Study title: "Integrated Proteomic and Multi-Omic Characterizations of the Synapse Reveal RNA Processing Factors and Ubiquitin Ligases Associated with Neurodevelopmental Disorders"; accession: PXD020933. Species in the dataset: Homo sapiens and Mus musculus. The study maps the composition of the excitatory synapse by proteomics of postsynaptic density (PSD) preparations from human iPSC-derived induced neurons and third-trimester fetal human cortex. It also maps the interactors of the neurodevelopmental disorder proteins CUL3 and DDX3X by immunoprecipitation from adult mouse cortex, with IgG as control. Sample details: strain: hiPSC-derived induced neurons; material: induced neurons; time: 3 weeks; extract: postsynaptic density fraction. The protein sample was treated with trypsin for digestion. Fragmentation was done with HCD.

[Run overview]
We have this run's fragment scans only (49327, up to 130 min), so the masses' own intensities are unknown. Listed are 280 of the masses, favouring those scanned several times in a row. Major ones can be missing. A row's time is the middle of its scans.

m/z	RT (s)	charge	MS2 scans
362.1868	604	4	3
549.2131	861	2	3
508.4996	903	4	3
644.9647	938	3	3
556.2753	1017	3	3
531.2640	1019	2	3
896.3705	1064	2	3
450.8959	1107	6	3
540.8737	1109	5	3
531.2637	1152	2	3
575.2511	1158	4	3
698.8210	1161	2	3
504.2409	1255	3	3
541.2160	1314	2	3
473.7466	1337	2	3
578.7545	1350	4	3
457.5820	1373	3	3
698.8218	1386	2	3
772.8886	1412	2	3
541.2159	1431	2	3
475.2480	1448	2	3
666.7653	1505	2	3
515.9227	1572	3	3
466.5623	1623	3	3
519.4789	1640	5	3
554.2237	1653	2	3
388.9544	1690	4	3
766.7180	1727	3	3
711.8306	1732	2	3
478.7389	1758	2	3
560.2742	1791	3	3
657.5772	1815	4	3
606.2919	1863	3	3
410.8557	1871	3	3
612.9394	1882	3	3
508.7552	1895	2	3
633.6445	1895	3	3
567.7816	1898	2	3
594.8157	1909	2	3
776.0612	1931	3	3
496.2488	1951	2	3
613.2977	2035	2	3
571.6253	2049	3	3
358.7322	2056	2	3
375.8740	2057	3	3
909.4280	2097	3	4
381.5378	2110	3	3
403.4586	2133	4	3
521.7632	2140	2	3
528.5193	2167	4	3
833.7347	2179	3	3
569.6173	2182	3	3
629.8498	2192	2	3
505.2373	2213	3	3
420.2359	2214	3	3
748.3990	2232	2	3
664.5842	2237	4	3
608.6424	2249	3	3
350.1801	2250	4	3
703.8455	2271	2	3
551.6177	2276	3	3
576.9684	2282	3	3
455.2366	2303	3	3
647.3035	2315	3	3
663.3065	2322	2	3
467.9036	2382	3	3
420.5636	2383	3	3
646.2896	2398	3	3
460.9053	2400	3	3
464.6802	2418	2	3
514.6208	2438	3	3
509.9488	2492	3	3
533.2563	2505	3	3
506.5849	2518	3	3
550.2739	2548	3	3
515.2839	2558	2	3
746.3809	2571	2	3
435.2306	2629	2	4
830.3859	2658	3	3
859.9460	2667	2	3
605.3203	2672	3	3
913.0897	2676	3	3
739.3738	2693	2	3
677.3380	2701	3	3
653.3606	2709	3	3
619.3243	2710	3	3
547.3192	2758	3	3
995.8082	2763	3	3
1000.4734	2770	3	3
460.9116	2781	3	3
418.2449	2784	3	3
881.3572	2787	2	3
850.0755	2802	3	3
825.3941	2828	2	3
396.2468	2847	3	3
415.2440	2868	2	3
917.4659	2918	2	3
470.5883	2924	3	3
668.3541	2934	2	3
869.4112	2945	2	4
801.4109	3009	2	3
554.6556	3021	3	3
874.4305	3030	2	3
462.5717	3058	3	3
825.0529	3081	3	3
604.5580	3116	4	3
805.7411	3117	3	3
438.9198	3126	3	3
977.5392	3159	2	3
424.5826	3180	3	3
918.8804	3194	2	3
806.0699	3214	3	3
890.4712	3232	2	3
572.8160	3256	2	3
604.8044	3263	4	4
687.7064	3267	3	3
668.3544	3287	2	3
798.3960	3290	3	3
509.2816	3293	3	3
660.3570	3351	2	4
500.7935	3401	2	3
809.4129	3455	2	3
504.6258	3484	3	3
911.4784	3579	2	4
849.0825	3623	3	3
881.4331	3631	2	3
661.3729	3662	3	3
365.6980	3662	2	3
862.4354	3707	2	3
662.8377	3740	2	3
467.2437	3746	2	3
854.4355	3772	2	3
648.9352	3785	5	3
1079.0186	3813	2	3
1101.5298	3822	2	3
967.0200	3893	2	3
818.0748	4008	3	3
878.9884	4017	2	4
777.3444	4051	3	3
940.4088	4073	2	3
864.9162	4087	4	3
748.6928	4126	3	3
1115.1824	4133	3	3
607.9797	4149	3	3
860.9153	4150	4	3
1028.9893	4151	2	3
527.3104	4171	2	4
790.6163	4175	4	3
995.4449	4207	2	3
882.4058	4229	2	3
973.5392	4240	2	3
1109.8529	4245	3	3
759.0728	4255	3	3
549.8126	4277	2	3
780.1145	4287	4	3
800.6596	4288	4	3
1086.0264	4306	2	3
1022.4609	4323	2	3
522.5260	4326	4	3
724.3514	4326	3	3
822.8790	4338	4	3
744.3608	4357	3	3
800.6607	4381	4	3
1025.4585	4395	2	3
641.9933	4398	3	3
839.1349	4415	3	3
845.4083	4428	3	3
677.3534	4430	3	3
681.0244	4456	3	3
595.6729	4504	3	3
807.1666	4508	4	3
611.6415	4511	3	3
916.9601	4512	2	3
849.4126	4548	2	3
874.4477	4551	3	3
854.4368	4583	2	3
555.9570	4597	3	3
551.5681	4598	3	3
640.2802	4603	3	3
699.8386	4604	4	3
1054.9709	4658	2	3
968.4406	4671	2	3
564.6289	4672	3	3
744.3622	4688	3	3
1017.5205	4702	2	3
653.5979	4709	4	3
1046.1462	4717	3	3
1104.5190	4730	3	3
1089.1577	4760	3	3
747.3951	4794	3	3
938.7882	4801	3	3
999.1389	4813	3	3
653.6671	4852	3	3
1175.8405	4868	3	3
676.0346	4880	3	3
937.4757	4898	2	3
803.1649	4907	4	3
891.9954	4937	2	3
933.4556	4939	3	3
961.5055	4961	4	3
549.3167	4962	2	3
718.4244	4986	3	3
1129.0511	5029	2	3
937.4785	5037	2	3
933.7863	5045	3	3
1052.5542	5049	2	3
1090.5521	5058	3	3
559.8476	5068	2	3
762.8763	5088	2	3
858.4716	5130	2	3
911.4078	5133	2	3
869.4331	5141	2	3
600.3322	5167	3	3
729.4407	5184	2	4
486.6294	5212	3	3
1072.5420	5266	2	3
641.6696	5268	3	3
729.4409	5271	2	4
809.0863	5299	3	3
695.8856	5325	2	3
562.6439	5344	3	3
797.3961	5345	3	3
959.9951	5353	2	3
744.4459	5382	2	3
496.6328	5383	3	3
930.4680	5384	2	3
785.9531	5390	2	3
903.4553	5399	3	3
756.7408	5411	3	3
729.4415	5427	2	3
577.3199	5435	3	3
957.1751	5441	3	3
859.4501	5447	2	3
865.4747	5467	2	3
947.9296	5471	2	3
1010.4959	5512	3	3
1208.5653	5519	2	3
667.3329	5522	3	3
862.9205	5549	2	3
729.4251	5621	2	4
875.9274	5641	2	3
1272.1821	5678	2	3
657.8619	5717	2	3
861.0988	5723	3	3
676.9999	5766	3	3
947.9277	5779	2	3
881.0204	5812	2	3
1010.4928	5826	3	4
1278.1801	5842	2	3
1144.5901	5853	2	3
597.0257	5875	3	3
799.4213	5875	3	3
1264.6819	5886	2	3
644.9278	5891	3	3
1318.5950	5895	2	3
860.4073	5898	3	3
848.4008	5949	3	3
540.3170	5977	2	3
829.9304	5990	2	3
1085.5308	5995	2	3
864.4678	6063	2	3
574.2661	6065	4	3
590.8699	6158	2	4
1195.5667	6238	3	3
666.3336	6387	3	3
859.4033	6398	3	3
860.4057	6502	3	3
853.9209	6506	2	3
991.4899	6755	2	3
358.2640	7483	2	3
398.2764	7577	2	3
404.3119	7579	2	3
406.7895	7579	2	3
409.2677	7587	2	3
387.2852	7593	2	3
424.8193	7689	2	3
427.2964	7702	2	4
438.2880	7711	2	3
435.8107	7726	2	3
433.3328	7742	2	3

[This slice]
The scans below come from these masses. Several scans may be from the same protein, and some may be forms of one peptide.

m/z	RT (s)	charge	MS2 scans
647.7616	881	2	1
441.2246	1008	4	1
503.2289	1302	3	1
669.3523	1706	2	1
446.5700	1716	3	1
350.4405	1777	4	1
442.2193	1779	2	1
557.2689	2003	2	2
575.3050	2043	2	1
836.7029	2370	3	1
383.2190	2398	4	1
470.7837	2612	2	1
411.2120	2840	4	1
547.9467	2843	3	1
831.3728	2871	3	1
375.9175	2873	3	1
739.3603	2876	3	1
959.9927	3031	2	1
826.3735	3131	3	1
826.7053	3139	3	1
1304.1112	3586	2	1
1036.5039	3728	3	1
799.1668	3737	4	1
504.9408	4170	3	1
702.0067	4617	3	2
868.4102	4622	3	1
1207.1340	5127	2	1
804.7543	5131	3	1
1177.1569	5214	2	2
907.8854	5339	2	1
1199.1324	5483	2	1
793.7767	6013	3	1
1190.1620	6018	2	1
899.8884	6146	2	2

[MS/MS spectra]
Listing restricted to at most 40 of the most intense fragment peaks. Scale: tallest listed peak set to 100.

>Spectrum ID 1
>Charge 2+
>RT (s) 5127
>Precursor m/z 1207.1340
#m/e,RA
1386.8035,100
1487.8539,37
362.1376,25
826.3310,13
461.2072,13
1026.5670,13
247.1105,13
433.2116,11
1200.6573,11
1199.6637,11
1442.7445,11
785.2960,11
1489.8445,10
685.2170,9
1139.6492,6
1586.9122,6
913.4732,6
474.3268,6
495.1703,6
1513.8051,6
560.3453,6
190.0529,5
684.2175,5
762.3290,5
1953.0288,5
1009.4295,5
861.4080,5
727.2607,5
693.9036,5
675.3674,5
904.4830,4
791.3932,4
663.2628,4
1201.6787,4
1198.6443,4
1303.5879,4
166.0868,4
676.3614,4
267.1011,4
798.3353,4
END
Fragment assignments: 474.3268 = y4 | 1386.8035 = y13 | 693.9036 = y13 2+ | 1487.8539 = y14 | 1586.9122 = y15 | 247.1105 = b2 | 362.1376 = b3 | 461.2072 = b4 | 663.2628 = b6 | 826.3310 = b7 | 762.3290 = b7-CH4SO | 433.2116 = a4 | 798.3353 = a7
Likeliest peptide: VM(ox)DVSDYVTPPQGTSVFVIITK selected as M+1
How sure: probable, 90%
Other contenders: n/a

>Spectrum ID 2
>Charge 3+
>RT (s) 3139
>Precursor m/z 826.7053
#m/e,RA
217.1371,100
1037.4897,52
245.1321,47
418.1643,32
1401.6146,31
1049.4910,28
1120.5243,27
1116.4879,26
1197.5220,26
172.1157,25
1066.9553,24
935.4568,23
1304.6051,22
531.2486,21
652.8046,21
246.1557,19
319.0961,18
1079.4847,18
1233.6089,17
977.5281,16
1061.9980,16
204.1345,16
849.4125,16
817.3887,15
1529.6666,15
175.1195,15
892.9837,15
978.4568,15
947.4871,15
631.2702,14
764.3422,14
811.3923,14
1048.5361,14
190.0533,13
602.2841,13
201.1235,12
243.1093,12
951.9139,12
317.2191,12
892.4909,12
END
Fragment assignments: 175.1195 = y1 | 811.3923 = y6 | 1037.4897 = y8 | 1197.5220 = y9 | 1401.6146 = y11 | 1529.6666 = y12 | 951.9139 = y15 2+ | 1066.9553 = y17 2+ | 1116.4879 = y18 2+ | 245.1321 = b2 | 217.1371 = a2 | 201.1235 = VT internal | 243.1093 = NQ internal
Likeliest peptide: MIVTENQMQGFC(cam)PESEEKYR selected as M+2
How sure: probable, 90%
Other contenders: n/a

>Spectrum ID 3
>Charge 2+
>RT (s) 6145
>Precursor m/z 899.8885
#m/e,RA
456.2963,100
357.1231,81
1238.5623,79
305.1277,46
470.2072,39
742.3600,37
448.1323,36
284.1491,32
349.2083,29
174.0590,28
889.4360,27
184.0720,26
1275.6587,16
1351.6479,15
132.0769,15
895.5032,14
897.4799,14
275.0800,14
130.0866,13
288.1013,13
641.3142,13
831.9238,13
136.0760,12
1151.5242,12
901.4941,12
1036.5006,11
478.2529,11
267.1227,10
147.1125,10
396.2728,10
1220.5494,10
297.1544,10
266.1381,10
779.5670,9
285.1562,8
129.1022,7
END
Fragment assignments: 147.1125 = y1 | 349.2083 = y3 | 478.2529 = y4 | 641.3142 = y5 | 742.3600 = y6 | 889.4360 = y7 | 1036.5006 = y8 | 1151.5242 = y9 | 1238.5623 = y10 | 1351.6479 = y11 | 174.0590 = b1 | 288.1013 = b2 | 448.1323 = b3 | 129.1022 = y1-H2O | 130.0866 = y1-NH3 | 1220.5494 = y10-H2O | 275.0800 = NC(cam) internal | 136.0760 = Imm-Y
Likeliest peptide: (ac)-MNC(cam)ISDFFTYETTK
How sure: secure, 99%
Other contenders: n/a

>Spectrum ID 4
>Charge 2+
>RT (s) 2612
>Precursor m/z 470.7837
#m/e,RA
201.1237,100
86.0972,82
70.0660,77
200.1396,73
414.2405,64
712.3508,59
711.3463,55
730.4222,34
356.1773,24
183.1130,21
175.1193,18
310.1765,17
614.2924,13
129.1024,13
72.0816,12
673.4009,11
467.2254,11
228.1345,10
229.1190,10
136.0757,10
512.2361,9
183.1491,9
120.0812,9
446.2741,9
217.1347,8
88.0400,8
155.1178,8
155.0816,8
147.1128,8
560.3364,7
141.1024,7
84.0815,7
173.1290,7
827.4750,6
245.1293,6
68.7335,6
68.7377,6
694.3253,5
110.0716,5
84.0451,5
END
Fragment assignments: 175.1193 = y1 | 446.2741 = y4 | 673.4009 = y7 | 730.4222 = y8 | 827.4750 = y9 | 414.2405 = y9 2+ | 183.1491 = a2 | 228.1345 = GGI internal | 70.0660 = Imm-P | 86.0972 = Imm-L/I
Likeliest peptide: LPGGGILTGR
How sure: secure, 99%
Other contenders: n/a

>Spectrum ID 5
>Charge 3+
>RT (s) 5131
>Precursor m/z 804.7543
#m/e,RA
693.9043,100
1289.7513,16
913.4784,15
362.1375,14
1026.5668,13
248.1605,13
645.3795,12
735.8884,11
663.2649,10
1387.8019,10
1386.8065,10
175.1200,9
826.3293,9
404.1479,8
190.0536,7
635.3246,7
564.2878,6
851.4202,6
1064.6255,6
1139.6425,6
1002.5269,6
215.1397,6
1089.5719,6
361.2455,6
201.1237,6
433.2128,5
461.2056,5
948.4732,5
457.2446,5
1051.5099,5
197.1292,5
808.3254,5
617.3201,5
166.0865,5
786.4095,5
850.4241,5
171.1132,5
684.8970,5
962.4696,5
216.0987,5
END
Fragment assignments: 248.1605 = y2 | 361.2455 = y3 | 1064.6255 = y10 | 1289.7513 = y12 | 645.3795 = y12 2+ | 1386.8065 = y13 | 693.9043 = y13 2+ | 362.1375 = b3 | 461.2056 = b4 | 663.2649 = b6 | 826.3293 = b7 | 684.8970 = y13-H2O 2+ | 808.3254 = b7-H2O | 433.2128 = a4 | 197.1292 = IT-H2O internal | 201.1237 = VT internal | 215.1397 = IT internal | 1387.8019 = y13 13C
Likeliest peptide: VM(ox)DVSDYVTPPQGTSVFVIITK
How sure: probable, 90%
Other contenders: n/a

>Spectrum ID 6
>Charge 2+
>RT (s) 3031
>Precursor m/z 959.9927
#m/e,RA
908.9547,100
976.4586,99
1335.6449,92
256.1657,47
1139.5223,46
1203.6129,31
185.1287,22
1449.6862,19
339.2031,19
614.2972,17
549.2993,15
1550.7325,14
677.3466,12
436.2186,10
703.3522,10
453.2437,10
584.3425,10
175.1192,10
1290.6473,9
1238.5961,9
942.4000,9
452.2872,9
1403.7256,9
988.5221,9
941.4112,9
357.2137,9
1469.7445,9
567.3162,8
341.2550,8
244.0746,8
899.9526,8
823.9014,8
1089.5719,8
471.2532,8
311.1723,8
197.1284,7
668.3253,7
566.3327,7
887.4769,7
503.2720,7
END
Fragment assignments: 677.3466 = y6 | 976.4586 = y9 | 1139.5223 = y10 | 1238.5961 = y11 | 1335.6449 = y12 | 668.3253 = y12 2+ | 1449.6862 = y13 | 1550.7325 = y14 | 185.1287 = b2 | 256.1657 = b3 | 584.3425 = b6 | 823.9014 = y15-NH3 2+ | 452.2872 = b5-H2O | 566.3327 = b6-H2O | 567.3162 = b6-NH3 | 197.1284 = PV internal | 311.1723 = NPV internal | 357.2137 = AALT internal
Likeliest peptide: IAALTNPVYPSDQTTAEK
How sure: secure, 99%
Other contenders: n/a

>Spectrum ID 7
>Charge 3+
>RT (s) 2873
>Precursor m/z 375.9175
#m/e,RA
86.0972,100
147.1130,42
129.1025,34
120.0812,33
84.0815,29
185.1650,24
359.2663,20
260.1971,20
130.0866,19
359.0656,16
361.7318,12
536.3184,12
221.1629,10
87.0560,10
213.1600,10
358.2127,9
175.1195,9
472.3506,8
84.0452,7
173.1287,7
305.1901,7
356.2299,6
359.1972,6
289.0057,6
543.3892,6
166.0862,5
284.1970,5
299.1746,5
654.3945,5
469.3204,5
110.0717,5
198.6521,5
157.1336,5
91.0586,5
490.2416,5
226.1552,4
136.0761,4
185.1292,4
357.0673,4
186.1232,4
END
Fragment assignments: 147.1130 = y1 | 260.1971 = y2 | 359.2663 = y3 | 472.3506 = y4 | 543.3892 = y5 | 186.1232 = b2 | 356.2299 = b4 | 654.3945 = b7 | 129.1025 = y1-H2O | 130.0866 = y1-NH3 | 226.1552 = b5-H2O 2+ | 157.1336 = AI-CO internal | 185.1292 = AI internal | 185.1650 = IV-CO internal | 213.1600 = IV internal | 284.1970 = GLL internal | 299.1746 = LNA internal | 84.0815 = Imm-K-NH3 | 86.0972 = Imm-L/I | 87.0560 = Imm-N
Likeliest peptide: GKGLLNAIVIK
How sure: secure, 99%
Other contenders: n/a

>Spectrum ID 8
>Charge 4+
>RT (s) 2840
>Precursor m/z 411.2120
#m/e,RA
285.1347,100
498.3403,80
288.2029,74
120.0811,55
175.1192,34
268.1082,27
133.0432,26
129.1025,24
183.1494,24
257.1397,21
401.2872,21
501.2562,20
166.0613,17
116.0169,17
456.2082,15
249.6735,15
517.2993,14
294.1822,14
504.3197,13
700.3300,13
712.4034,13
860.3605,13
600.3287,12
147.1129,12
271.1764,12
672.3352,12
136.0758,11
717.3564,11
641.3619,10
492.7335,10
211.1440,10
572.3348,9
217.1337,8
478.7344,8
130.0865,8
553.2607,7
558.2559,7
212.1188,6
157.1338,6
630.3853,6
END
Fragment assignments: 175.1192 = y1 | 288.2029 = y2 | 401.2872 = y3 | 498.3403 = y4 | 249.6735 = y4 2+ | 285.1347 = b2 | 492.7335 = b8 2+ | 271.1764 = y2-NH3 | 257.1397 = a2 | 183.1494 = PI-CO internal | 211.1440 = PI internal | 456.2082 = PDKD internal | 553.2607 = PDKDP internal | 700.3300 = PDKDPF internal | 120.0811 = Imm-F | 133.0432 = Imm-C(cam)
Likeliest peptide: FHPDKDPFC(cam)PILR
How sure: secure, 99%
Other contenders: n/a

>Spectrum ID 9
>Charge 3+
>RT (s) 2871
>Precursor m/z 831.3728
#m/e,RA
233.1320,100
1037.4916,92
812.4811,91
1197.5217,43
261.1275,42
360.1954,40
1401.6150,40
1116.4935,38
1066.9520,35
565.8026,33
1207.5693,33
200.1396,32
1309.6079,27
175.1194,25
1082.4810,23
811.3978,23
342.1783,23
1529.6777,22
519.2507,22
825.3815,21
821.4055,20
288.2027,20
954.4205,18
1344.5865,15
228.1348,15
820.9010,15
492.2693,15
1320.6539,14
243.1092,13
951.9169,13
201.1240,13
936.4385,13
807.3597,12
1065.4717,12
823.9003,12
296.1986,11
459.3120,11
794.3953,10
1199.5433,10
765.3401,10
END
Fragment assignments: 175.1194 = y1 | 811.3978 = y6 | 1037.4916 = y8 | 519.2507 = y8 2+ | 1197.5217 = y9 | 1344.5865 = y10 | 1401.6150 = y11 | 1529.6777 = y12 | 765.3401 = y12 2+ | 951.9169 = y15 2+ | 1066.9520 = y17 2+ | 1116.4935 = y18 2+ | 261.1275 = b2 | 360.1954 = b3 | 296.1986 = b3-CH4SO | 233.1320 = a2 | 201.1240 = VT internal | 243.1092 = NQ internal
Likeliest peptide: M(ox)IVTENQMQGFC(cam)PESEEKYR
How sure: secure, 99%
Other contenders: n/a

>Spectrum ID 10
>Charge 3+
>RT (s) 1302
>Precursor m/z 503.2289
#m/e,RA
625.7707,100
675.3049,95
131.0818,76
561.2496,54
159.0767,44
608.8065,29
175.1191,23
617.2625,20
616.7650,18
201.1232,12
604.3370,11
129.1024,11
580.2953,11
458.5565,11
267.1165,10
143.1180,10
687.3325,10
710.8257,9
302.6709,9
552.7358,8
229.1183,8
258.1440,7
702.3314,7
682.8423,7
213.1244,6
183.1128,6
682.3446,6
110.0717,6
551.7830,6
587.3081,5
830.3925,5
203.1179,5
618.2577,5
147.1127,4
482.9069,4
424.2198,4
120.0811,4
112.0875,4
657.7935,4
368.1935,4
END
Fragment assignments: 175.1191 = y1 | 604.3370 = y4 | 302.6709 = y4 2+ | 561.2496 = y8 2+ | 625.7707 = y9 2+ | 675.3049 = y10 2+ | 710.8257 = y11 2+ | 159.0767 = b2 | 258.1440 = b3 | 587.3081 = y4-NH3 | 702.3314 = y5-NH3 | 830.3925 = y6-NH3 | 552.7358 = y8-NH3 2+ | 616.7650 = y9-H2O 2+ | 617.2625 = y9-NH3 2+ | 131.0818 = a2 | 201.1232 = VE-CO internal | 229.1183 = VE internal | 112.0875 = Imm-R-NH3
Likeliest peptide: SAVENC(cam)QDSWRR
How sure: secure, 99%
Other contenders: n/a

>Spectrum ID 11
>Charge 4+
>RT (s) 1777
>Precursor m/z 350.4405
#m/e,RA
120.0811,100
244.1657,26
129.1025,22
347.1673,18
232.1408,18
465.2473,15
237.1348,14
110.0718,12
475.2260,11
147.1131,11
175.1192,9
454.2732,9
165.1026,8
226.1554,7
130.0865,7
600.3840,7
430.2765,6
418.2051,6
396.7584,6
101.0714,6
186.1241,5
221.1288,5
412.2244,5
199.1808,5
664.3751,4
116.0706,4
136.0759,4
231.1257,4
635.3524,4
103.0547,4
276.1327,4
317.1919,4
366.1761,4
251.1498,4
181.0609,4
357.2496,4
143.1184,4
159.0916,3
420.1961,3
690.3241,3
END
Fragment assignments: 147.1131 = y1 | 244.1657 = y2 | 357.2496 = y3 | 396.7584 = y7 2+ | 454.2732 = y8 2+ | 276.1327 = b2 | 129.1025 = y1-H2O | 130.0865 = y1-NH3 | 226.1554 = y2-H2O | 186.1241 = GK internal | 251.1498 = HL internal | 101.0714 = Imm-Q | 110.0718 = Imm-H | 120.0811 = Imm-F
Likeliest peptide: FQDTDGKHLLPK
How sure: secure, 99%
Other contenders: n/a

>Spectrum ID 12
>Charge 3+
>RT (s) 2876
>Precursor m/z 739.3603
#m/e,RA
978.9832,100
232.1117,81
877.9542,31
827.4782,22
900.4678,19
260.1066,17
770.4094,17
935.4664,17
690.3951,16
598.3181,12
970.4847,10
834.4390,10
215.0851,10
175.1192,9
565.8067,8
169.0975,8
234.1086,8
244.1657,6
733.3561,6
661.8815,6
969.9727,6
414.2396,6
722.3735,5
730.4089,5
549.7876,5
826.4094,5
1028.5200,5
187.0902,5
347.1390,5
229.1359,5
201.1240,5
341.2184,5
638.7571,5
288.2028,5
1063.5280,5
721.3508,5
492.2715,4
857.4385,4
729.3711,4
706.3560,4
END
Relative to scan 4, the neutral mass is about 1275.51 Da heavier. The peaks in common include scan 4's y1, y9 and y9 2+.
Fragment assignments: 175.1192 = y1 | 827.4782 = y9 | 414.2396 = y9 2+ | 661.8815 = y13 2+ | 690.3951 = y14 2+ | 770.4094 = y15 2+ | 834.4390 = y16 2+ | 877.9542 = y17 2+ | 935.4664 = y18 2+ | 978.9832 = y19 2+ | 1028.5200 = y20 2+ | 260.1066 = b2 | 347.1390 = b3 | 638.7571 = b11 2+ | 969.9727 = y19-H2O 2+ | 232.1117 = a2 | 733.3561 = precursor-H2O 3+ | 341.2184 = GGIL internal
Likeliest peptide: C(cam)VSDSQC(cam)GPERLPGGGILTGR
How sure: secure, 99%
Other contenders: n/a

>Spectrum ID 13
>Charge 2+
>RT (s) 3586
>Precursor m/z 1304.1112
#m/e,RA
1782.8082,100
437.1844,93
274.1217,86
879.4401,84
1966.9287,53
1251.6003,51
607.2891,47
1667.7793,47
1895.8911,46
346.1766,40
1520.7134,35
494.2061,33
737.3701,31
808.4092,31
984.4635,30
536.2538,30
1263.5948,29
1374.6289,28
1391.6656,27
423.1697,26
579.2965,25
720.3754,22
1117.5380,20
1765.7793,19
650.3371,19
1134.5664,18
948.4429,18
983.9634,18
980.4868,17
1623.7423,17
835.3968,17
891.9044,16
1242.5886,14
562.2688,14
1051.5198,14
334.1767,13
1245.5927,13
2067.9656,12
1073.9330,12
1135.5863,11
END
Fragment assignments: 274.1217 = b2 | 437.1844 = b3 | 536.2538 = b4 | 607.2891 = b5 | 720.3754 = b6 | 835.3968 = b7 | 579.2965 = a5 | 334.1767 = YVA internal | 423.1697 = C(cam)YV internal | 494.2061 = C(cam)YVA internal
Likeliest peptide: LC(cam)YVALDFEQEM(ox)VTAAASSSLER selected as M+1
How sure: uncertain, 55%
Other contenders: n/a

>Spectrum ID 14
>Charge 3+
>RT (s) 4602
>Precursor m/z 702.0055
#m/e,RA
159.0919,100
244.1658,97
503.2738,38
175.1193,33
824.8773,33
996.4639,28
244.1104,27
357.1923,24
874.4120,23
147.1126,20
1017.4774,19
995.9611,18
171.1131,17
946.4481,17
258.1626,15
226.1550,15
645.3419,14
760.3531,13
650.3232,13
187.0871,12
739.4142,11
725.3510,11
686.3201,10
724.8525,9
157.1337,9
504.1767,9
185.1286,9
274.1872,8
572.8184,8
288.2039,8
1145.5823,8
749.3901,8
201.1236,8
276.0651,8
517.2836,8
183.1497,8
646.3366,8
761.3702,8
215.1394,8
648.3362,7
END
Fragment assignments: 147.1126 = y1 | 244.1658 = y2 | 517.2836 = y4 | 645.3419 = y5 | 946.4481 = y7 | 1017.4774 = y8 | 1145.5823 = y9 | 824.8773 = y13 2+ | 874.4120 = y14 2+ | 995.9611 = y16 2+ | 171.1131 = b2 | 357.1923 = b3 | 226.1550 = y2-H2O | 244.1104 = GW internal | 276.0651 = C(cam)D internal | 504.1767 = C(cam)DLD internal | 159.0919 = Imm-W | 996.4639 = y16 2+ 13C
Likeliest peptide: IGWVC(cam)DLDKAWDQC(cam)IPK
How sure: secure, 99%
Other contenders: n/a

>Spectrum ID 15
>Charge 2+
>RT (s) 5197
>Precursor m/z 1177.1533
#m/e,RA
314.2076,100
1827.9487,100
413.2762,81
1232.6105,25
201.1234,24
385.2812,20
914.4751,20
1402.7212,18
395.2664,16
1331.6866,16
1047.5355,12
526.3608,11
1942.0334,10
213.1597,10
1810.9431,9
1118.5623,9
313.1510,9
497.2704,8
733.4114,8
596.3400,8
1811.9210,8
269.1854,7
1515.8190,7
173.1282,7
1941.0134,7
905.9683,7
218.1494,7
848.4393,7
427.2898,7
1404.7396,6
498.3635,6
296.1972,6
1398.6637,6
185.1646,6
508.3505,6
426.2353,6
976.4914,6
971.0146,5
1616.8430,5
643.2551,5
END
Fragment assignments: 218.1494 = y2 | 733.4114 = y7 | 848.4393 = y8 | 976.4914 = y9 | 1047.5355 = y10 | 1118.5623 = y11 | 1232.6105 = y12 | 1331.6866 = y13 | 1402.7212 = y14 | 1515.8190 = y15 | 1616.8430 = y16 | 1827.9487 = y18 | 914.4751 = y18 2+ | 1941.0134 = y19 | 971.0146 = y19 2+ | 201.1234 = b2 | 314.2076 = b3 | 413.2762 = b4 | 526.3608 = b5 | 1810.9431 = y18-NH3 | 905.9683 = y18-NH3 2+ | 296.1972 = b3-H2O | 395.2664 = b4-H2O | 508.3505 = b5-H2O | 173.1282 = a2 | 385.2812 = a4 | 498.3635 = a5 | 185.1646 = LV-CO internal | 213.1597 = LV internal | 313.1510 = PNT internal | 426.2353 = IPNT internal | 497.2704 = PNTLA internal | 596.3400 = PNTLAV internal
Likeliest peptide: SLLVIPNTLAVNAAQDSTDLVAK
How sure: secure, 99%
Other contenders: n/a

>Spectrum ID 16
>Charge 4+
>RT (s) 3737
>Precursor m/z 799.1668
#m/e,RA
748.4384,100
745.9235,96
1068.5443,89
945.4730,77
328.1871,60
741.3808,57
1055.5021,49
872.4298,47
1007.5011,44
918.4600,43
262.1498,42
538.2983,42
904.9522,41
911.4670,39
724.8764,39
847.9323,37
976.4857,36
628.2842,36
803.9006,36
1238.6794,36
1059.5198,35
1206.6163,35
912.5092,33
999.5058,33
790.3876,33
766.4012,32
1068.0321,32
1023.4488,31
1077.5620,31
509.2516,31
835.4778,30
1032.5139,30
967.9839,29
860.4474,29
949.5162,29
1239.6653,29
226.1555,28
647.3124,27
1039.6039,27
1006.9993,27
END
Fragment assignments: 262.1498 = y2 | 538.2983 = y4 | 748.4384 = y6 | 835.4778 = y7 | 949.5162 = y8 | 1077.5620 = y9 | 1206.6163 = y10 | 724.8764 = y13 2+ | 847.9323 = y15 2+ | 904.9522 = y16 2+ | 1006.9993 = y18 2+ | 918.4600 = y25 3+ | 328.1871 = b3 | 1068.5443 = b10 | 1238.6794 = b12 | 741.3808 = b14-H2O 2+ | 226.1555 = PK internal | 1007.5011 = y18 2+ 13C
Likeliest peptide: VVELPKTDEGLGFNVM(ox)GGKEQNSPIYISR
How sure: secure, 99%
Other contenders: n/a

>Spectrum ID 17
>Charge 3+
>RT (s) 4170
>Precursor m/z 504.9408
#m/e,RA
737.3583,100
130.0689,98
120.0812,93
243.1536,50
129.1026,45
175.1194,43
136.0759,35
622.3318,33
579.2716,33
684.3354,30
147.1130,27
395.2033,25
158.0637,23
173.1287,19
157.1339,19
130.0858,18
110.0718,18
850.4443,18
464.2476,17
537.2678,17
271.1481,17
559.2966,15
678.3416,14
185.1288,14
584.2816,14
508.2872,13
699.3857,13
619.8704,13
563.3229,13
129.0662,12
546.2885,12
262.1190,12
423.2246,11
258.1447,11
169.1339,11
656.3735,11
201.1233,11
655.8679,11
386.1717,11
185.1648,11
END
Fragment assignments: 147.1130 = y1 | 423.2246 = y3 | 537.2678 = y4 | 684.3354 = y5 | 655.8679 = y10 2+ | 699.3857 = y11 2+ | 129.1026 = y1-H2O | 130.0858 = y1-NH3 | 258.1447 = y2-H2O | 130.0689 = y2-NH3 2+ | 120.0812 = Imm-F | 656.3735 = y10 2+ 13C
Likeliest peptide: NSIRFPLFNFEK selected as M+1
How sure: secure, 99%
Other contenders: n/a

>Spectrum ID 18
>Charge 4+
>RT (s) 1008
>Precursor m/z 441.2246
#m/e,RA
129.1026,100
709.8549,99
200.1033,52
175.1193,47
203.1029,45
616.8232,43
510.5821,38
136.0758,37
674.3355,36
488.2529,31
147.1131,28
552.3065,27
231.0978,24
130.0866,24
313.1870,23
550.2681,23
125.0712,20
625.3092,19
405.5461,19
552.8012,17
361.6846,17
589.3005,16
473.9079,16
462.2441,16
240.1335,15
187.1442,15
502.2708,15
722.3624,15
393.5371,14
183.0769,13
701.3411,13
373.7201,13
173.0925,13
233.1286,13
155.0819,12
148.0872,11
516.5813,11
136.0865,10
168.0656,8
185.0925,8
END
Fragment assignments: 175.1193 = y1 | 373.7201 = y6 2+ | 488.2529 = y8 2+ | 552.3065 = y9 2+ | 616.8232 = y10 2+ | 674.3355 = y11 2+ | 709.8549 = y12 2+ | 516.5813 = y13 3+ | 550.2681 = y14 3+ | 701.3411 = y12-NH3 2+ | 187.1442 = a2
Likeliest peptide: ITEADEKNDRTSLNR
How sure: secure, 99%
Other contenders: n/a

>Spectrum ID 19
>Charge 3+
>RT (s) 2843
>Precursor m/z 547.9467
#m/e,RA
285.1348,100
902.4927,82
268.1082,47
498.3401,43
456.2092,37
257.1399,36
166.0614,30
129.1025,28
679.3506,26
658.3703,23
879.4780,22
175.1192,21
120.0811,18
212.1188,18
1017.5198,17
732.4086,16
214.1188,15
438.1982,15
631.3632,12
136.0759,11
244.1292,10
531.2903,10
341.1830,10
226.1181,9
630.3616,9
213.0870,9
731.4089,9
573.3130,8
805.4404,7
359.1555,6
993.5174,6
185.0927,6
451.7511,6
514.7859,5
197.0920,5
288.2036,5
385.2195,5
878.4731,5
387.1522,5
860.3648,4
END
The same neutral mass as scan 8, at another charge and at about the same time. Recurring here: scan 8's b2, y1, y2 and y4.
Fragment assignments: 175.1192 = y1 | 288.2036 = y2 | 498.3401 = y4 | 658.3703 = y5 | 805.4404 = y6 | 902.4927 = y7 | 451.7511 = y7 2+ | 1017.5198 = y8 | 573.3130 = y9 2+ | 679.3506 = y11 2+ | 285.1348 = b2 | 257.1399 = a2 | 185.0927 = PD-CO internal | 213.0870 = PD internal | 244.1292 = DK internal | 341.1830 = PDK internal | 359.1555 = DKD internal | 456.2092 = PDKD internal | 120.0811 = Imm-F
Likeliest peptide: FHPDKDPFC(cam)PILR
How sure: secure, 99%
Other contenders: n/a

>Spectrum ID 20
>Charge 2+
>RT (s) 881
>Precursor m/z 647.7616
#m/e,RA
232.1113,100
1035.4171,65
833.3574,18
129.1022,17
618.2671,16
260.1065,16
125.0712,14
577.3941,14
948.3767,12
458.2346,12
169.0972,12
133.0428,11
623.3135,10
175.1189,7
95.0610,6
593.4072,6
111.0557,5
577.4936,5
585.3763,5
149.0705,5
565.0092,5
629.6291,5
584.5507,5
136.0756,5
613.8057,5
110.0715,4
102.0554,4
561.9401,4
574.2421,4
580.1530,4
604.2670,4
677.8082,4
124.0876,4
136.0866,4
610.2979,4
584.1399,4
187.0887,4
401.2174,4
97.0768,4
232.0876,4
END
Fragment assignments: 175.1189 = y1 | 401.2174 = y3 | 458.2346 = y4 | 618.2671 = y5 | 833.3574 = y7 | 948.3767 = y8 | 1035.4171 = y9 | 260.1065 = b2 | 133.0428 = a1 | 232.1113 = a2 | 102.0554 = Imm-E
Likeliest peptide: C(cam)VSDSQC(cam)GPER
How sure: secure, 99%
Other contenders: n/a

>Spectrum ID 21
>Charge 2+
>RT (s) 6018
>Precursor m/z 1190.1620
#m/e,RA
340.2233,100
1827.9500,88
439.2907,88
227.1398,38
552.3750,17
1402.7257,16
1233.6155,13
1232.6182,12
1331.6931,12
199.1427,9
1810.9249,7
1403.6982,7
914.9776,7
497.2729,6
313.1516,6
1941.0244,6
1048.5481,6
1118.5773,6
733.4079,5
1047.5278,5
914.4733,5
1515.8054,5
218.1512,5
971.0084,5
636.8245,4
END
Relative to scan 15, the neutral mass is about 26.02 Da heavier. Recurring here: scan 15's y12, y13, y14, y15, y18, y18 2+, y19 and y19 2+. Moved by the same mass: that scan's b2 to 227.1398, b3 to 340.2233, b4 to 439.2907, b5 to 552.3750.
Fragment assignments: 218.1512 = y2 | 733.4079 = y7 | 1047.5278 = y10 | 1118.5773 = y11 | 1232.6182 = y12 | 1331.6931 = y13 | 1402.7257 = y14 | 1515.8054 = y15 | 1827.9500 = y18 | 914.4733 = y18 2+ | 1941.0244 = y19 | 971.0084 = y19 2+ | 227.1398 = b2 | 340.2233 = b3 | 439.2907 = b4 | 552.3750 = b5 | 1810.9249 = y18-NH3 | 199.1427 = a2 | 313.1516 = PNT internal | 497.2729 = PNTLA internal | 914.9776 = y18 2+ 13C | 1233.6155 = y12 13C
Likeliest peptide: (+26)-SLLVIPNTLAVNAAQDSTDLVAK
How sure: probable, 85%
Other contenders: n/a

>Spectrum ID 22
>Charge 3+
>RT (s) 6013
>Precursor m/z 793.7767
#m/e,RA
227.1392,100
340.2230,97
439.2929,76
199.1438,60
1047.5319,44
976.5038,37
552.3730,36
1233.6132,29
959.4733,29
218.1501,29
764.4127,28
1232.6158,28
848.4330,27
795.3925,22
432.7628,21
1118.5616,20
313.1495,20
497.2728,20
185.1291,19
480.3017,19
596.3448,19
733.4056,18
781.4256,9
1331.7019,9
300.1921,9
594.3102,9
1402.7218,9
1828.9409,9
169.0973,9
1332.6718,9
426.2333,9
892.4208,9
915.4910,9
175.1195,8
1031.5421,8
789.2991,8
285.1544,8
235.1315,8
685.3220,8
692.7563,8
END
The same neutral mass as scan 21, in a different charge state and at about the same time. Recurring here: scan 21's b5, y2, y7, y10, y11, y12, y13 and y14.
Fragment assignments: 218.1501 = y2 | 733.4056 = y7 | 848.4330 = y8 | 976.5038 = y9 | 1047.5319 = y10 | 1118.5616 = y11 | 1232.6158 = y12 | 1331.7019 = y13 | 1402.7218 = y14 | 227.1392 = b2 | 340.2230 = b3 | 439.2929 = b4 | 552.3730 = b5 | 300.1921 = y3-NH3 | 959.4733 = y9-NH3 | 199.1438 = a2 | 185.1291 = LA internal | 285.1544 = AVN internal | 313.1495 = PNT internal | 426.2333 = IPNT internal | 497.2728 = PNTLA internal | 596.3448 = PNTLAV internal | 1233.6132 = y12 13C
Likeliest peptide: (+26)-SLLVIPNTLAVNAAQDSTDLVAK
How sure: probable, 90%
Other contenders: n/a

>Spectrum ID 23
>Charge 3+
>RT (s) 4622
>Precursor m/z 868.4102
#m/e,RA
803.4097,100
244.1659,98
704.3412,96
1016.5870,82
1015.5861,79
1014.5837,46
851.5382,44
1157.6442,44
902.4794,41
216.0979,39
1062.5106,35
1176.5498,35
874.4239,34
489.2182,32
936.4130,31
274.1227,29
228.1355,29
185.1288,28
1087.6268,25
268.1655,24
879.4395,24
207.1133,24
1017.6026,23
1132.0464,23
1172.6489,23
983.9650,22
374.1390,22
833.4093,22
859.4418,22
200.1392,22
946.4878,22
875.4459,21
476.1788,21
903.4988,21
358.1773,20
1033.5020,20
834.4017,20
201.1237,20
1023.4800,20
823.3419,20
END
Fragment assignments: 244.1659 = y2 | 704.3412 = y7 | 803.4097 = y8 | 902.4794 = y9 | 1062.5106 = y10 | 1176.5498 = y11 | 834.4017 = y16 2+ | 216.0979 = b2 | 476.1788 = b4 | 823.3419 = b7 | 936.4130 = b8 | 358.1773 = y3-NH3
Likeliest peptide: SQMESM(ox)LISGYALNC(cam)VVGSQGMPK
How sure: favoured, 75%
Other contenders: SQM(ox)ESMLISGYALNC(cam)VVGSQGMPK (outside chance, 15%)
Same sequence; the site is what is uncertain.

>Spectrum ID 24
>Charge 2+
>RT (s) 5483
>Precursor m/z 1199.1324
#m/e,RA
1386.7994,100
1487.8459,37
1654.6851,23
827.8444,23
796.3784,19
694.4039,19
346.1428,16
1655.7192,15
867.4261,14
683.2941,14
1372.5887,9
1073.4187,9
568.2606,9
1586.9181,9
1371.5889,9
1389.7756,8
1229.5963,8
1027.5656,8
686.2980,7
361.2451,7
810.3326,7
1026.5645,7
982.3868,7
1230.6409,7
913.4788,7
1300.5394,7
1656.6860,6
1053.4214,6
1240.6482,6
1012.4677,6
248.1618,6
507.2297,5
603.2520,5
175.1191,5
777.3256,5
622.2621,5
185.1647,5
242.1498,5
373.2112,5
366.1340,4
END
Fragment assignments: 248.1618 = y2 | 361.2451 = y3 | 1386.7994 = y13 | 1487.8459 = y14 | 1586.9181 = y15 | 346.1428 = b3 | 810.3326 = b7
Likeliest peptide: VMDVSDYVTPPQGTSVFVIITK selected as M+1
How sure: probable, 90%
Other contenders: n/a

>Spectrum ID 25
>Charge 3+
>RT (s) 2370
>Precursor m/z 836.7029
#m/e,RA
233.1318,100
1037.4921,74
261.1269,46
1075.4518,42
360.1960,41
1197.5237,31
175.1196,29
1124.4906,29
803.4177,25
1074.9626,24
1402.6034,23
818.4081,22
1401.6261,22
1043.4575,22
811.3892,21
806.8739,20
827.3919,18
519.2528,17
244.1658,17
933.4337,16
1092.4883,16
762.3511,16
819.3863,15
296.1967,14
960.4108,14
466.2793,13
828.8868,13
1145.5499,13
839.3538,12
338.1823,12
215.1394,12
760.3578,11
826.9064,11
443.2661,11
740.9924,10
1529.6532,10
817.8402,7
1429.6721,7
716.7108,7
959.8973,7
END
Relative to scan 9, this peptide measures about 15.99 Da heavier. The peaks in common include scan 9's b3, y1, y6, y8, y8 2+, y9, y11 and y12. Shifted by that mass, divided by the ion's charge: that scan's y15 2+ to 959.8973, y17 2+ to 1074.9626, y18 2+ to 1124.4906.
Fragment assignments: 175.1196 = y1 | 338.1823 = y2 | 466.2793 = y3 | 811.3892 = y6 | 1037.4921 = y8 | 519.2528 = y8 2+ | 1197.5237 = y9 | 1401.6261 = y11 | 1529.6532 = y12 | 959.8973 = y15 2+ | 1074.9626 = y17 2+ | 1124.4906 = y18 2+ | 261.1269 = b2 | 360.1960 = b3 | 1092.4883 = y18-CH4SO 2+ | 296.1967 = b3-CH4SO | 233.1318 = a2
Likeliest peptide: M(ox)IVTENQM(ox)QGFC(cam)PESEEKYR
How sure: secure, 99%
Other contenders: n/a

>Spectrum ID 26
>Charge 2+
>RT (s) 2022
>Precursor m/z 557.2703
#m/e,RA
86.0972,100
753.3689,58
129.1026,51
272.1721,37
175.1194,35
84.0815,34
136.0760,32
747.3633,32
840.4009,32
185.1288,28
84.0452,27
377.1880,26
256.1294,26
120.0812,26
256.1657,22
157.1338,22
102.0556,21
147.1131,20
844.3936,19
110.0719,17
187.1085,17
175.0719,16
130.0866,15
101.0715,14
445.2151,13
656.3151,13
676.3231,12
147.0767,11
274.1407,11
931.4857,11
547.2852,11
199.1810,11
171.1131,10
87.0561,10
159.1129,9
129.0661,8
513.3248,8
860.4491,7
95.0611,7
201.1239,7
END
Fragment assignments: 175.1194 = y1 | 656.3151 = y5 | 753.3689 = y6 | 377.1880 = y6 2+ | 840.4009 = y7 | 175.0719 = b2 | 274.1407 = b3 | 256.1294 = b3-H2O | 147.0767 = a2 | 87.0561 = Imm-N | 120.0812 = Imm-F | 136.0760 = Imm-Y
Likeliest peptide: SSVSPGYNFR
How sure: secure, 99%
Other contenders: n/a

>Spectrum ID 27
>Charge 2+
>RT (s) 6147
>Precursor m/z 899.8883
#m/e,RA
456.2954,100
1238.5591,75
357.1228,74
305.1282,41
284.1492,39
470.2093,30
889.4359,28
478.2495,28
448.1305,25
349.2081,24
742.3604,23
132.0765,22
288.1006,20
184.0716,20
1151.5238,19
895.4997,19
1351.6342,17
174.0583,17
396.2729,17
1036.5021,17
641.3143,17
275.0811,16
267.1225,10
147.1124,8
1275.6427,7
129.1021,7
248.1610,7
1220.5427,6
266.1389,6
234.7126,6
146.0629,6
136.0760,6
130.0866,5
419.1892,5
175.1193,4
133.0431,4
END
Same precursor as scan 3 and at about the same time. Recurring here: that scan's y4, y5, y6, y7, y8, y9, y10 and y11.
Fragment assignments: 147.1124 = y1 | 248.1610 = y2 | 349.2081 = y3 | 478.2495 = y4 | 641.3143 = y5 | 742.3604 = y6 | 889.4359 = y7 | 1036.5021 = y8 | 1151.5238 = y9 | 1238.5591 = y10 | 1351.6342 = y11 | 174.0583 = b1 | 288.1006 = b2 | 448.1305 = b3 | 129.1021 = y1-H2O | 130.0866 = y1-NH3 | 1220.5427 = y10-H2O | 146.0629 = a1 | 275.0811 = NC(cam) internal | 133.0431 = Imm-C(cam) | 136.0760 = Imm-Y
Likeliest peptide: (ac)-MNC(cam)ISDFFTYETTK
How sure: secure, 99%
Other contenders: n/a

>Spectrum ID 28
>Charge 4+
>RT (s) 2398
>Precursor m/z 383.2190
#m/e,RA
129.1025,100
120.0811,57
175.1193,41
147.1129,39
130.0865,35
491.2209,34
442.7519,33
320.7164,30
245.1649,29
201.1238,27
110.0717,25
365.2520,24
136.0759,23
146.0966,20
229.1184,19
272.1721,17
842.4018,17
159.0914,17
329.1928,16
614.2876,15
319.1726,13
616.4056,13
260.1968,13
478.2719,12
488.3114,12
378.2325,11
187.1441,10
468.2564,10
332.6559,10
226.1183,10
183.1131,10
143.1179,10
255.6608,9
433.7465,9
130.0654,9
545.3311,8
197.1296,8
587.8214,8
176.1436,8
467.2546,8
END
Fragment assignments: 147.1129 = y1 | 260.1968 = y2 | 187.1441 = y3 2+ | 488.3114 = y4 | 616.4056 = y5 | 365.2520 = y6 2+ | 587.8214 = y10 2+ | 129.1025 = y1-H2O | 130.0865 = y1-NH3
Likeliest peptide: LNKDNDTLKDLLK
How sure: secure, 99%
Other contenders: n/a

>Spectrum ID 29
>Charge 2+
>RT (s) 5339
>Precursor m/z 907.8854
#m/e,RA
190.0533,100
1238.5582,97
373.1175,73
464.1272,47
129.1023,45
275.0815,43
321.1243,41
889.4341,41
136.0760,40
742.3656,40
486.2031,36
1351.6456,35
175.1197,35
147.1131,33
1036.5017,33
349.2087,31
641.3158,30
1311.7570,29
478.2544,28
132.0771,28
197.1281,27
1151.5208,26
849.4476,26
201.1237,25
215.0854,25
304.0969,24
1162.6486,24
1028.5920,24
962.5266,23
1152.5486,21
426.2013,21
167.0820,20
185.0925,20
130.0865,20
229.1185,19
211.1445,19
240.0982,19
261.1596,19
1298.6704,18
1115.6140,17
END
Compared with scan 3, this peptide measures about 15.99 Da heavier. Shared peaks include scan 3's y4, y5, y6, y7, y8, y9, y10 and y11. Moved by the same mass: scan 3's b1 to 190.0533, b2 to 304.0969, b3 to 464.1272.
Fragment assignments: 147.1131 = y1 | 349.2087 = y3 | 478.2544 = y4 | 641.3158 = y5 | 742.3656 = y6 | 889.4341 = y7 | 1036.5017 = y8 | 1151.5208 = y9 | 1238.5582 = y10 | 1351.6456 = y11 | 190.0533 = b1 | 304.0969 = b2 | 464.1272 = b3 | 129.1023 = y1-H2O | 130.0865 = y1-NH3 | 240.0982 = b2-CH4SO | 201.1237 = IS internal | 275.0815 = NC(cam) internal | 136.0760 = Imm-Y
Likeliest peptide: (ac)-M(ox)NC(cam)ISDFFTYETTK
How sure: secure, 99%
Other contenders: n/a

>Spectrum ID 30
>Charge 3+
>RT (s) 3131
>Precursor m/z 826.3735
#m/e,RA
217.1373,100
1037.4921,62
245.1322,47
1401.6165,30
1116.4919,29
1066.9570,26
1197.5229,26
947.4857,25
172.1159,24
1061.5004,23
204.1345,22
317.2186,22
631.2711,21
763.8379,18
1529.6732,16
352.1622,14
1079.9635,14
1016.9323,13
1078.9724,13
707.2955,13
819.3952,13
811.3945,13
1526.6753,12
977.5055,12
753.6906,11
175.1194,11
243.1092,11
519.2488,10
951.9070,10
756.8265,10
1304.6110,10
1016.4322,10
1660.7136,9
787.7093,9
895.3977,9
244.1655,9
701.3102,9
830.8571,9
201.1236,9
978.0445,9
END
Fragment assignments: 175.1194 = y1 | 811.3945 = y6 | 1037.4921 = y8 | 519.2488 = y8 2+ | 1197.5229 = y9 | 1401.6165 = y11 | 701.3102 = y11 2+ | 1529.6732 = y12 | 1660.7136 = y13 | 830.8571 = y13 2+ | 951.9070 = y15 2+ | 1016.4322 = y16 2+ | 1066.9570 = y17 2+ | 1116.4919 = y18 2+ | 245.1322 = b2 | 756.8265 = y12-NH3 2+ | 217.1373 = a2 | 201.1236 = VT internal | 243.1092 = NQ internal | 1016.9323 = y16 2+ 13C
Likeliest peptide: MIVTENQMQGFC(cam)PESEEKYR selected as M+1
How sure: secure, 99%
Other contenders: n/a

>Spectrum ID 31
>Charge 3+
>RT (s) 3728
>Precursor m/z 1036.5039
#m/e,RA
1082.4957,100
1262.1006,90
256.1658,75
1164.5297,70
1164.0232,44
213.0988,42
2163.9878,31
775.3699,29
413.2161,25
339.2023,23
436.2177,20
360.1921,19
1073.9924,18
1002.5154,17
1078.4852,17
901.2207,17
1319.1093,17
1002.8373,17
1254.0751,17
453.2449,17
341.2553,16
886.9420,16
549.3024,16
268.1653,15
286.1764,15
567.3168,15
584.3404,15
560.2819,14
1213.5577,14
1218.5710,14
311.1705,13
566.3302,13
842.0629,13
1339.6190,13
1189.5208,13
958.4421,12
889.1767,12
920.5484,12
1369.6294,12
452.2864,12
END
Fragment assignments: 213.0988 = y2 | 413.2161 = y4 | 560.2819 = y5 | 775.3699 = y8 | 1078.4852 = y11 | 2163.9878 = y21 | 1082.4957 = y21 2+ | 1164.0232 = y22 2+ | 1213.5577 = y23 2+ | 1262.1006 = y24 2+ | 1319.1093 = y25 2+ | 1369.6294 = y26 2+ | 256.1658 = b3 | 584.3404 = b6 | 1189.5208 = y12-NH3 | 1073.9924 = y21-NH3 2+ | 452.2864 = b5-H2O | 566.3302 = b6-H2O | 567.3168 = b6-NH3 | 268.1653 = ALT-H2O internal | 286.1764 = ALT internal | 311.1705 = NPV internal | 360.1921 = PVY internal | 1164.5297 = y22 2+ 13C
Likeliest peptide: IAALTNPVYPSDQTTAEKQSTDSGAFSIGH selected as M+1
How sure: probable, 90%
Other contenders: n/a

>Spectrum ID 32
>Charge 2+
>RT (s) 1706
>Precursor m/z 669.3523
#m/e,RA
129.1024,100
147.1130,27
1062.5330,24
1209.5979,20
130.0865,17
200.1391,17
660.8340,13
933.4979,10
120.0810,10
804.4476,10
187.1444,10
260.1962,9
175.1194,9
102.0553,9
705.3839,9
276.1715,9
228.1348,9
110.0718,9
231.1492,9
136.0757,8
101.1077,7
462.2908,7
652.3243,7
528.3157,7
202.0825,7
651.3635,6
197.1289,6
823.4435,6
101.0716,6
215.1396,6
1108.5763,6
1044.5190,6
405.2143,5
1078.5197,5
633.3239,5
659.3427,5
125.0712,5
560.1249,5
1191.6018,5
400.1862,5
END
Fragment assignments: 147.1130 = y1 | 260.1962 = y2 | 462.2908 = y4 | 705.3839 = y6 | 804.4476 = y7 | 933.4979 = y8 | 1062.5330 = y9 | 1209.5979 = y10 | 276.1715 = b2 | 405.2143 = b3 | 633.3239 = b5 | 1078.5197 = b9 | 1191.6018 = b10 | 129.1024 = y1-H2O | 130.0865 = y1-NH3 | 1044.5190 = y9-H2O | 101.1077 = a1 | 660.8340 = precursor-NH3 2+ | 187.1444 = TL-CO internal | 197.1289 = TL-H2O internal | 215.1396 = TL internal | 102.0553 = Imm-E | 120.0810 = Imm-F
Likeliest peptide: KFEEVNETTLK
How sure: secure, 99%
Other contenders: n/a

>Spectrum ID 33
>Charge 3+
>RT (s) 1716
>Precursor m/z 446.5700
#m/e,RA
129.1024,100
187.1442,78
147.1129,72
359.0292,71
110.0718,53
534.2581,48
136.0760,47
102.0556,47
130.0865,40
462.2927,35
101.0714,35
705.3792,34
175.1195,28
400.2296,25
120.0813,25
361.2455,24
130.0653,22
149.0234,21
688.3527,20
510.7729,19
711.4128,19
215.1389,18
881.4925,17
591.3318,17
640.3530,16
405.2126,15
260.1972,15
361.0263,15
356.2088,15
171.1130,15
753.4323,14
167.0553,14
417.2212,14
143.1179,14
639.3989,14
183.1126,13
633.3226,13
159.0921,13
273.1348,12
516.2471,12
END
Same neutral mass as scan 32, at another charge and at about the same time. Shared peaks include that scan's b3, b5, y1, y2, y4 and y6.
Fragment assignments: 147.1129 = y1 | 260.1972 = y2 | 361.2455 = y3 | 462.2927 = y4 | 591.3318 = y5 | 705.3792 = y6 | 405.2126 = b3 | 534.2581 = b4 | 633.3226 = b5 | 129.1024 = y1-H2O | 130.0865 = y1-NH3 | 688.3527 = y6-NH3 | 516.2471 = b4-H2O | 102.0556 = Imm-E | 120.0813 = Imm-F
Likeliest peptide: KFEEVNETTLK
How sure: secure, 99%
Other contenders: n/a

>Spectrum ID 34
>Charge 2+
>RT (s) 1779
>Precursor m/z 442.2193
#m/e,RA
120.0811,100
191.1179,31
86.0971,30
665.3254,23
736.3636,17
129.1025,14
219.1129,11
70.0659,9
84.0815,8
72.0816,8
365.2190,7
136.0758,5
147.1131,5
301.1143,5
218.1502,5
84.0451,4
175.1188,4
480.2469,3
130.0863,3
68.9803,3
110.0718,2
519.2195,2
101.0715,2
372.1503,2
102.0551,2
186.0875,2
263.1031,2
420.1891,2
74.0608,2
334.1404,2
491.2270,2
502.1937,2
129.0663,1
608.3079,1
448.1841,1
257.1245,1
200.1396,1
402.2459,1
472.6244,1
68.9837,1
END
Fragment assignments: 147.1131 = y1 | 218.1502 = y2 | 365.2190 = y3 | 480.2469 = y4 | 608.3079 = y5 | 665.3254 = y6 | 736.3636 = y7 | 219.1129 = b2 | 519.2195 = b5 | 129.1025 = y1-H2O | 130.0863 = y1-NH3 | 200.1396 = y2-H2O | 502.1937 = b5-NH3 | 191.1179 = a2 | 491.2270 = a5 | 129.0663 = AG internal | 186.0875 = GQ internal | 257.1245 = AGQ internal | 263.1031 = DF internal | 301.1143 = GQD internal | 334.1404 = DFA internal | 372.1503 = AGQD internal | 448.1841 = GQDF internal | 84.0451 = Imm-Q-NH3 | 84.0815 = Imm-K-NH3 | 101.0715 = Imm-Q | 120.0811 = Imm-F
Likeliest peptide: FAGQDFAK
How sure: secure, 99%
Other contenders: n/a

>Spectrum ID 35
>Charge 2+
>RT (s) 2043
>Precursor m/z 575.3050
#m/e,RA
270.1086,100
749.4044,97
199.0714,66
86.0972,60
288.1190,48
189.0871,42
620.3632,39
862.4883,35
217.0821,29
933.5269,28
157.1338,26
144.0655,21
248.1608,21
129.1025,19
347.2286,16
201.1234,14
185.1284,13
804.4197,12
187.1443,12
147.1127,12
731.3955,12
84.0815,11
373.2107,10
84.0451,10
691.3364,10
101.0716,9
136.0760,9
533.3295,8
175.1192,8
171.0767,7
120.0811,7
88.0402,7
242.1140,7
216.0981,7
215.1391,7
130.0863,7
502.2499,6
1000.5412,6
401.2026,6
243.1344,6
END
Fragment assignments: 147.1127 = y1 | 248.1608 = y2 | 347.2286 = y3 | 533.3295 = y5 | 620.3632 = y6 | 749.4044 = y7 | 862.4883 = y8 | 933.5269 = y9 | 217.0821 = b2 | 288.1190 = b3 | 401.2026 = b4 | 129.1025 = y1-H2O | 130.0863 = y1-NH3 | 731.3955 = y7-H2O | 199.0714 = b2-H2O | 270.1086 = b3-H2O | 88.0402 = a1 | 189.0871 = a2 | 373.2107 = a4 | 157.1338 = AI-CO internal | 185.1284 = AI internal | 201.1234 = VT internal | 215.1391 = IE-CO internal | 243.1344 = IE internal | 84.0451 = Imm-E-H2O | 84.0815 = Imm-K-NH3 | 86.0972 = Imm-L/I
Likeliest peptide: DTAIESSVVTK
How sure: secure, 99%
Other contenders: n/a

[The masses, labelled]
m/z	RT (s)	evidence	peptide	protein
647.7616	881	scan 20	C(cam)VSDSQC(cam)GPER	P2RX3
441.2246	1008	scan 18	ITEADEKNDRTSLNR	MRPL46
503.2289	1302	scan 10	SAVENC(cam)QDSWRR	PGD
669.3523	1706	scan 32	KFEEVNETTLK	P2RX3
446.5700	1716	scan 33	KFEEVNETTLK	P2RX3
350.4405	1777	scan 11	FQDTDGKHLLPK	PGD
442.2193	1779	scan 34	FAGQDFAK	P2RX3
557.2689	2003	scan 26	SSVSPGYNFR	P2RX3
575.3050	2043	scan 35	DTAIESSVVTK	P2RX3
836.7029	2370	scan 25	M(ox)IVTENQM(ox)QGFC(cam)PESEEKYR	P2RX3
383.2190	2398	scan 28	LNKDNDTLKDLLK	GORASP2
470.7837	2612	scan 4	LPGGGILTGR	P2RX3
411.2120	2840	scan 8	FHPDKDPFC(cam)PILR	P2RX3
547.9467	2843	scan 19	FHPDKDPFC(cam)PILR	P2RX3
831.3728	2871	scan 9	M(ox)IVTENQMQGFC(cam)PESEEKYR	P2RX3
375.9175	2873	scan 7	GKGLLNAIVIK	OAT
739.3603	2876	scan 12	C(cam)VSDSQC(cam)GPERLPGGGILTGR	P2RX3
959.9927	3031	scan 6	IAALTNPVYPSDQTTAEK	P2RX3
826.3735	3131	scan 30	MIVTENQMQGFC(cam)PESEEKYR selected as M+1	P2RX3
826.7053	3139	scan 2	MIVTENQMQGFC(cam)PESEEKYR selected as M+2	P2RX3
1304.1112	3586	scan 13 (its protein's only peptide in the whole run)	LC(cam)YVALDFEQEM(ox)VTAAASSSLER selected as M+1 (uncertain)	Actbl2, if the peptide is right (rests on one peptide)
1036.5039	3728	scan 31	IAALTNPVYPSDQTTAEKQSTDSGAFSIGH selected as M+1	P2RX3
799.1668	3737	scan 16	VVELPKTDEGLGFNVM(ox)GGKEQNSPIYISR	LIN7A
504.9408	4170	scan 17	NSIRFPLFNFEK selected as M+1	P2RX3
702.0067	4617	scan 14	IGWVC(cam)DLDKAWDQC(cam)IPK	P2RX3
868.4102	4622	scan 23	SQMESM(ox)LISGYALNC(cam)VVGSQGMPK (site uncertain)	TCP1
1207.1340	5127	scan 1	VM(ox)DVSDYVTPPQGTSVFVIITK selected as M+1	P2RX3
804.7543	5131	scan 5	VM(ox)DVSDYVTPPQGTSVFVIITK	P2RX3
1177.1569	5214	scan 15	SLLVIPNTLAVNAAQDSTDLVAK	TCP1
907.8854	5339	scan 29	(ac)-M(ox)NC(cam)ISDFFTYETTK	P2RX3
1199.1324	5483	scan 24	VMDVSDYVTPPQGTSVFVIITK selected as M+1	P2RX3
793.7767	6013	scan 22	(+26)-SLLVIPNTLAVNAAQDSTDLVAK	TCP1
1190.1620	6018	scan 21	(+26)-SLLVIPNTLAVNAAQDSTDLVAK	TCP1
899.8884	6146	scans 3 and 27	(ac)-MNC(cam)ISDFFTYETTK	P2RX3

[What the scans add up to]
- Scans 1, 2, 3, 4, 5, 6, 8, 9, 12, 14, 17, 19, 20, 24, 25, 26, 27, 29, 30, 31, 32, 33, 34 and 35: 15 peptides of P2X purinoceptor 3 (P2RX3, P56373). These scans cover residues 1-14, 53-63, 74-136, 177-188, 205-217, 224-231, 243-259, 272-281 and 357-397 of its 397 residues.
- Scans 10 and 11: 2 peptides of 6-phosphogluconate dehydrogenase, decarboxylating (PGD, P52209). These scans cover residues 242-253 and 397-408 of its 483 residues.
- Scans 15, 21, 22 and 23: 2 peptides of T-complex protein 1 subunit alpha (TCP1, P17987). These scans cover residues 204-227 and 444-466 of its 556 residues.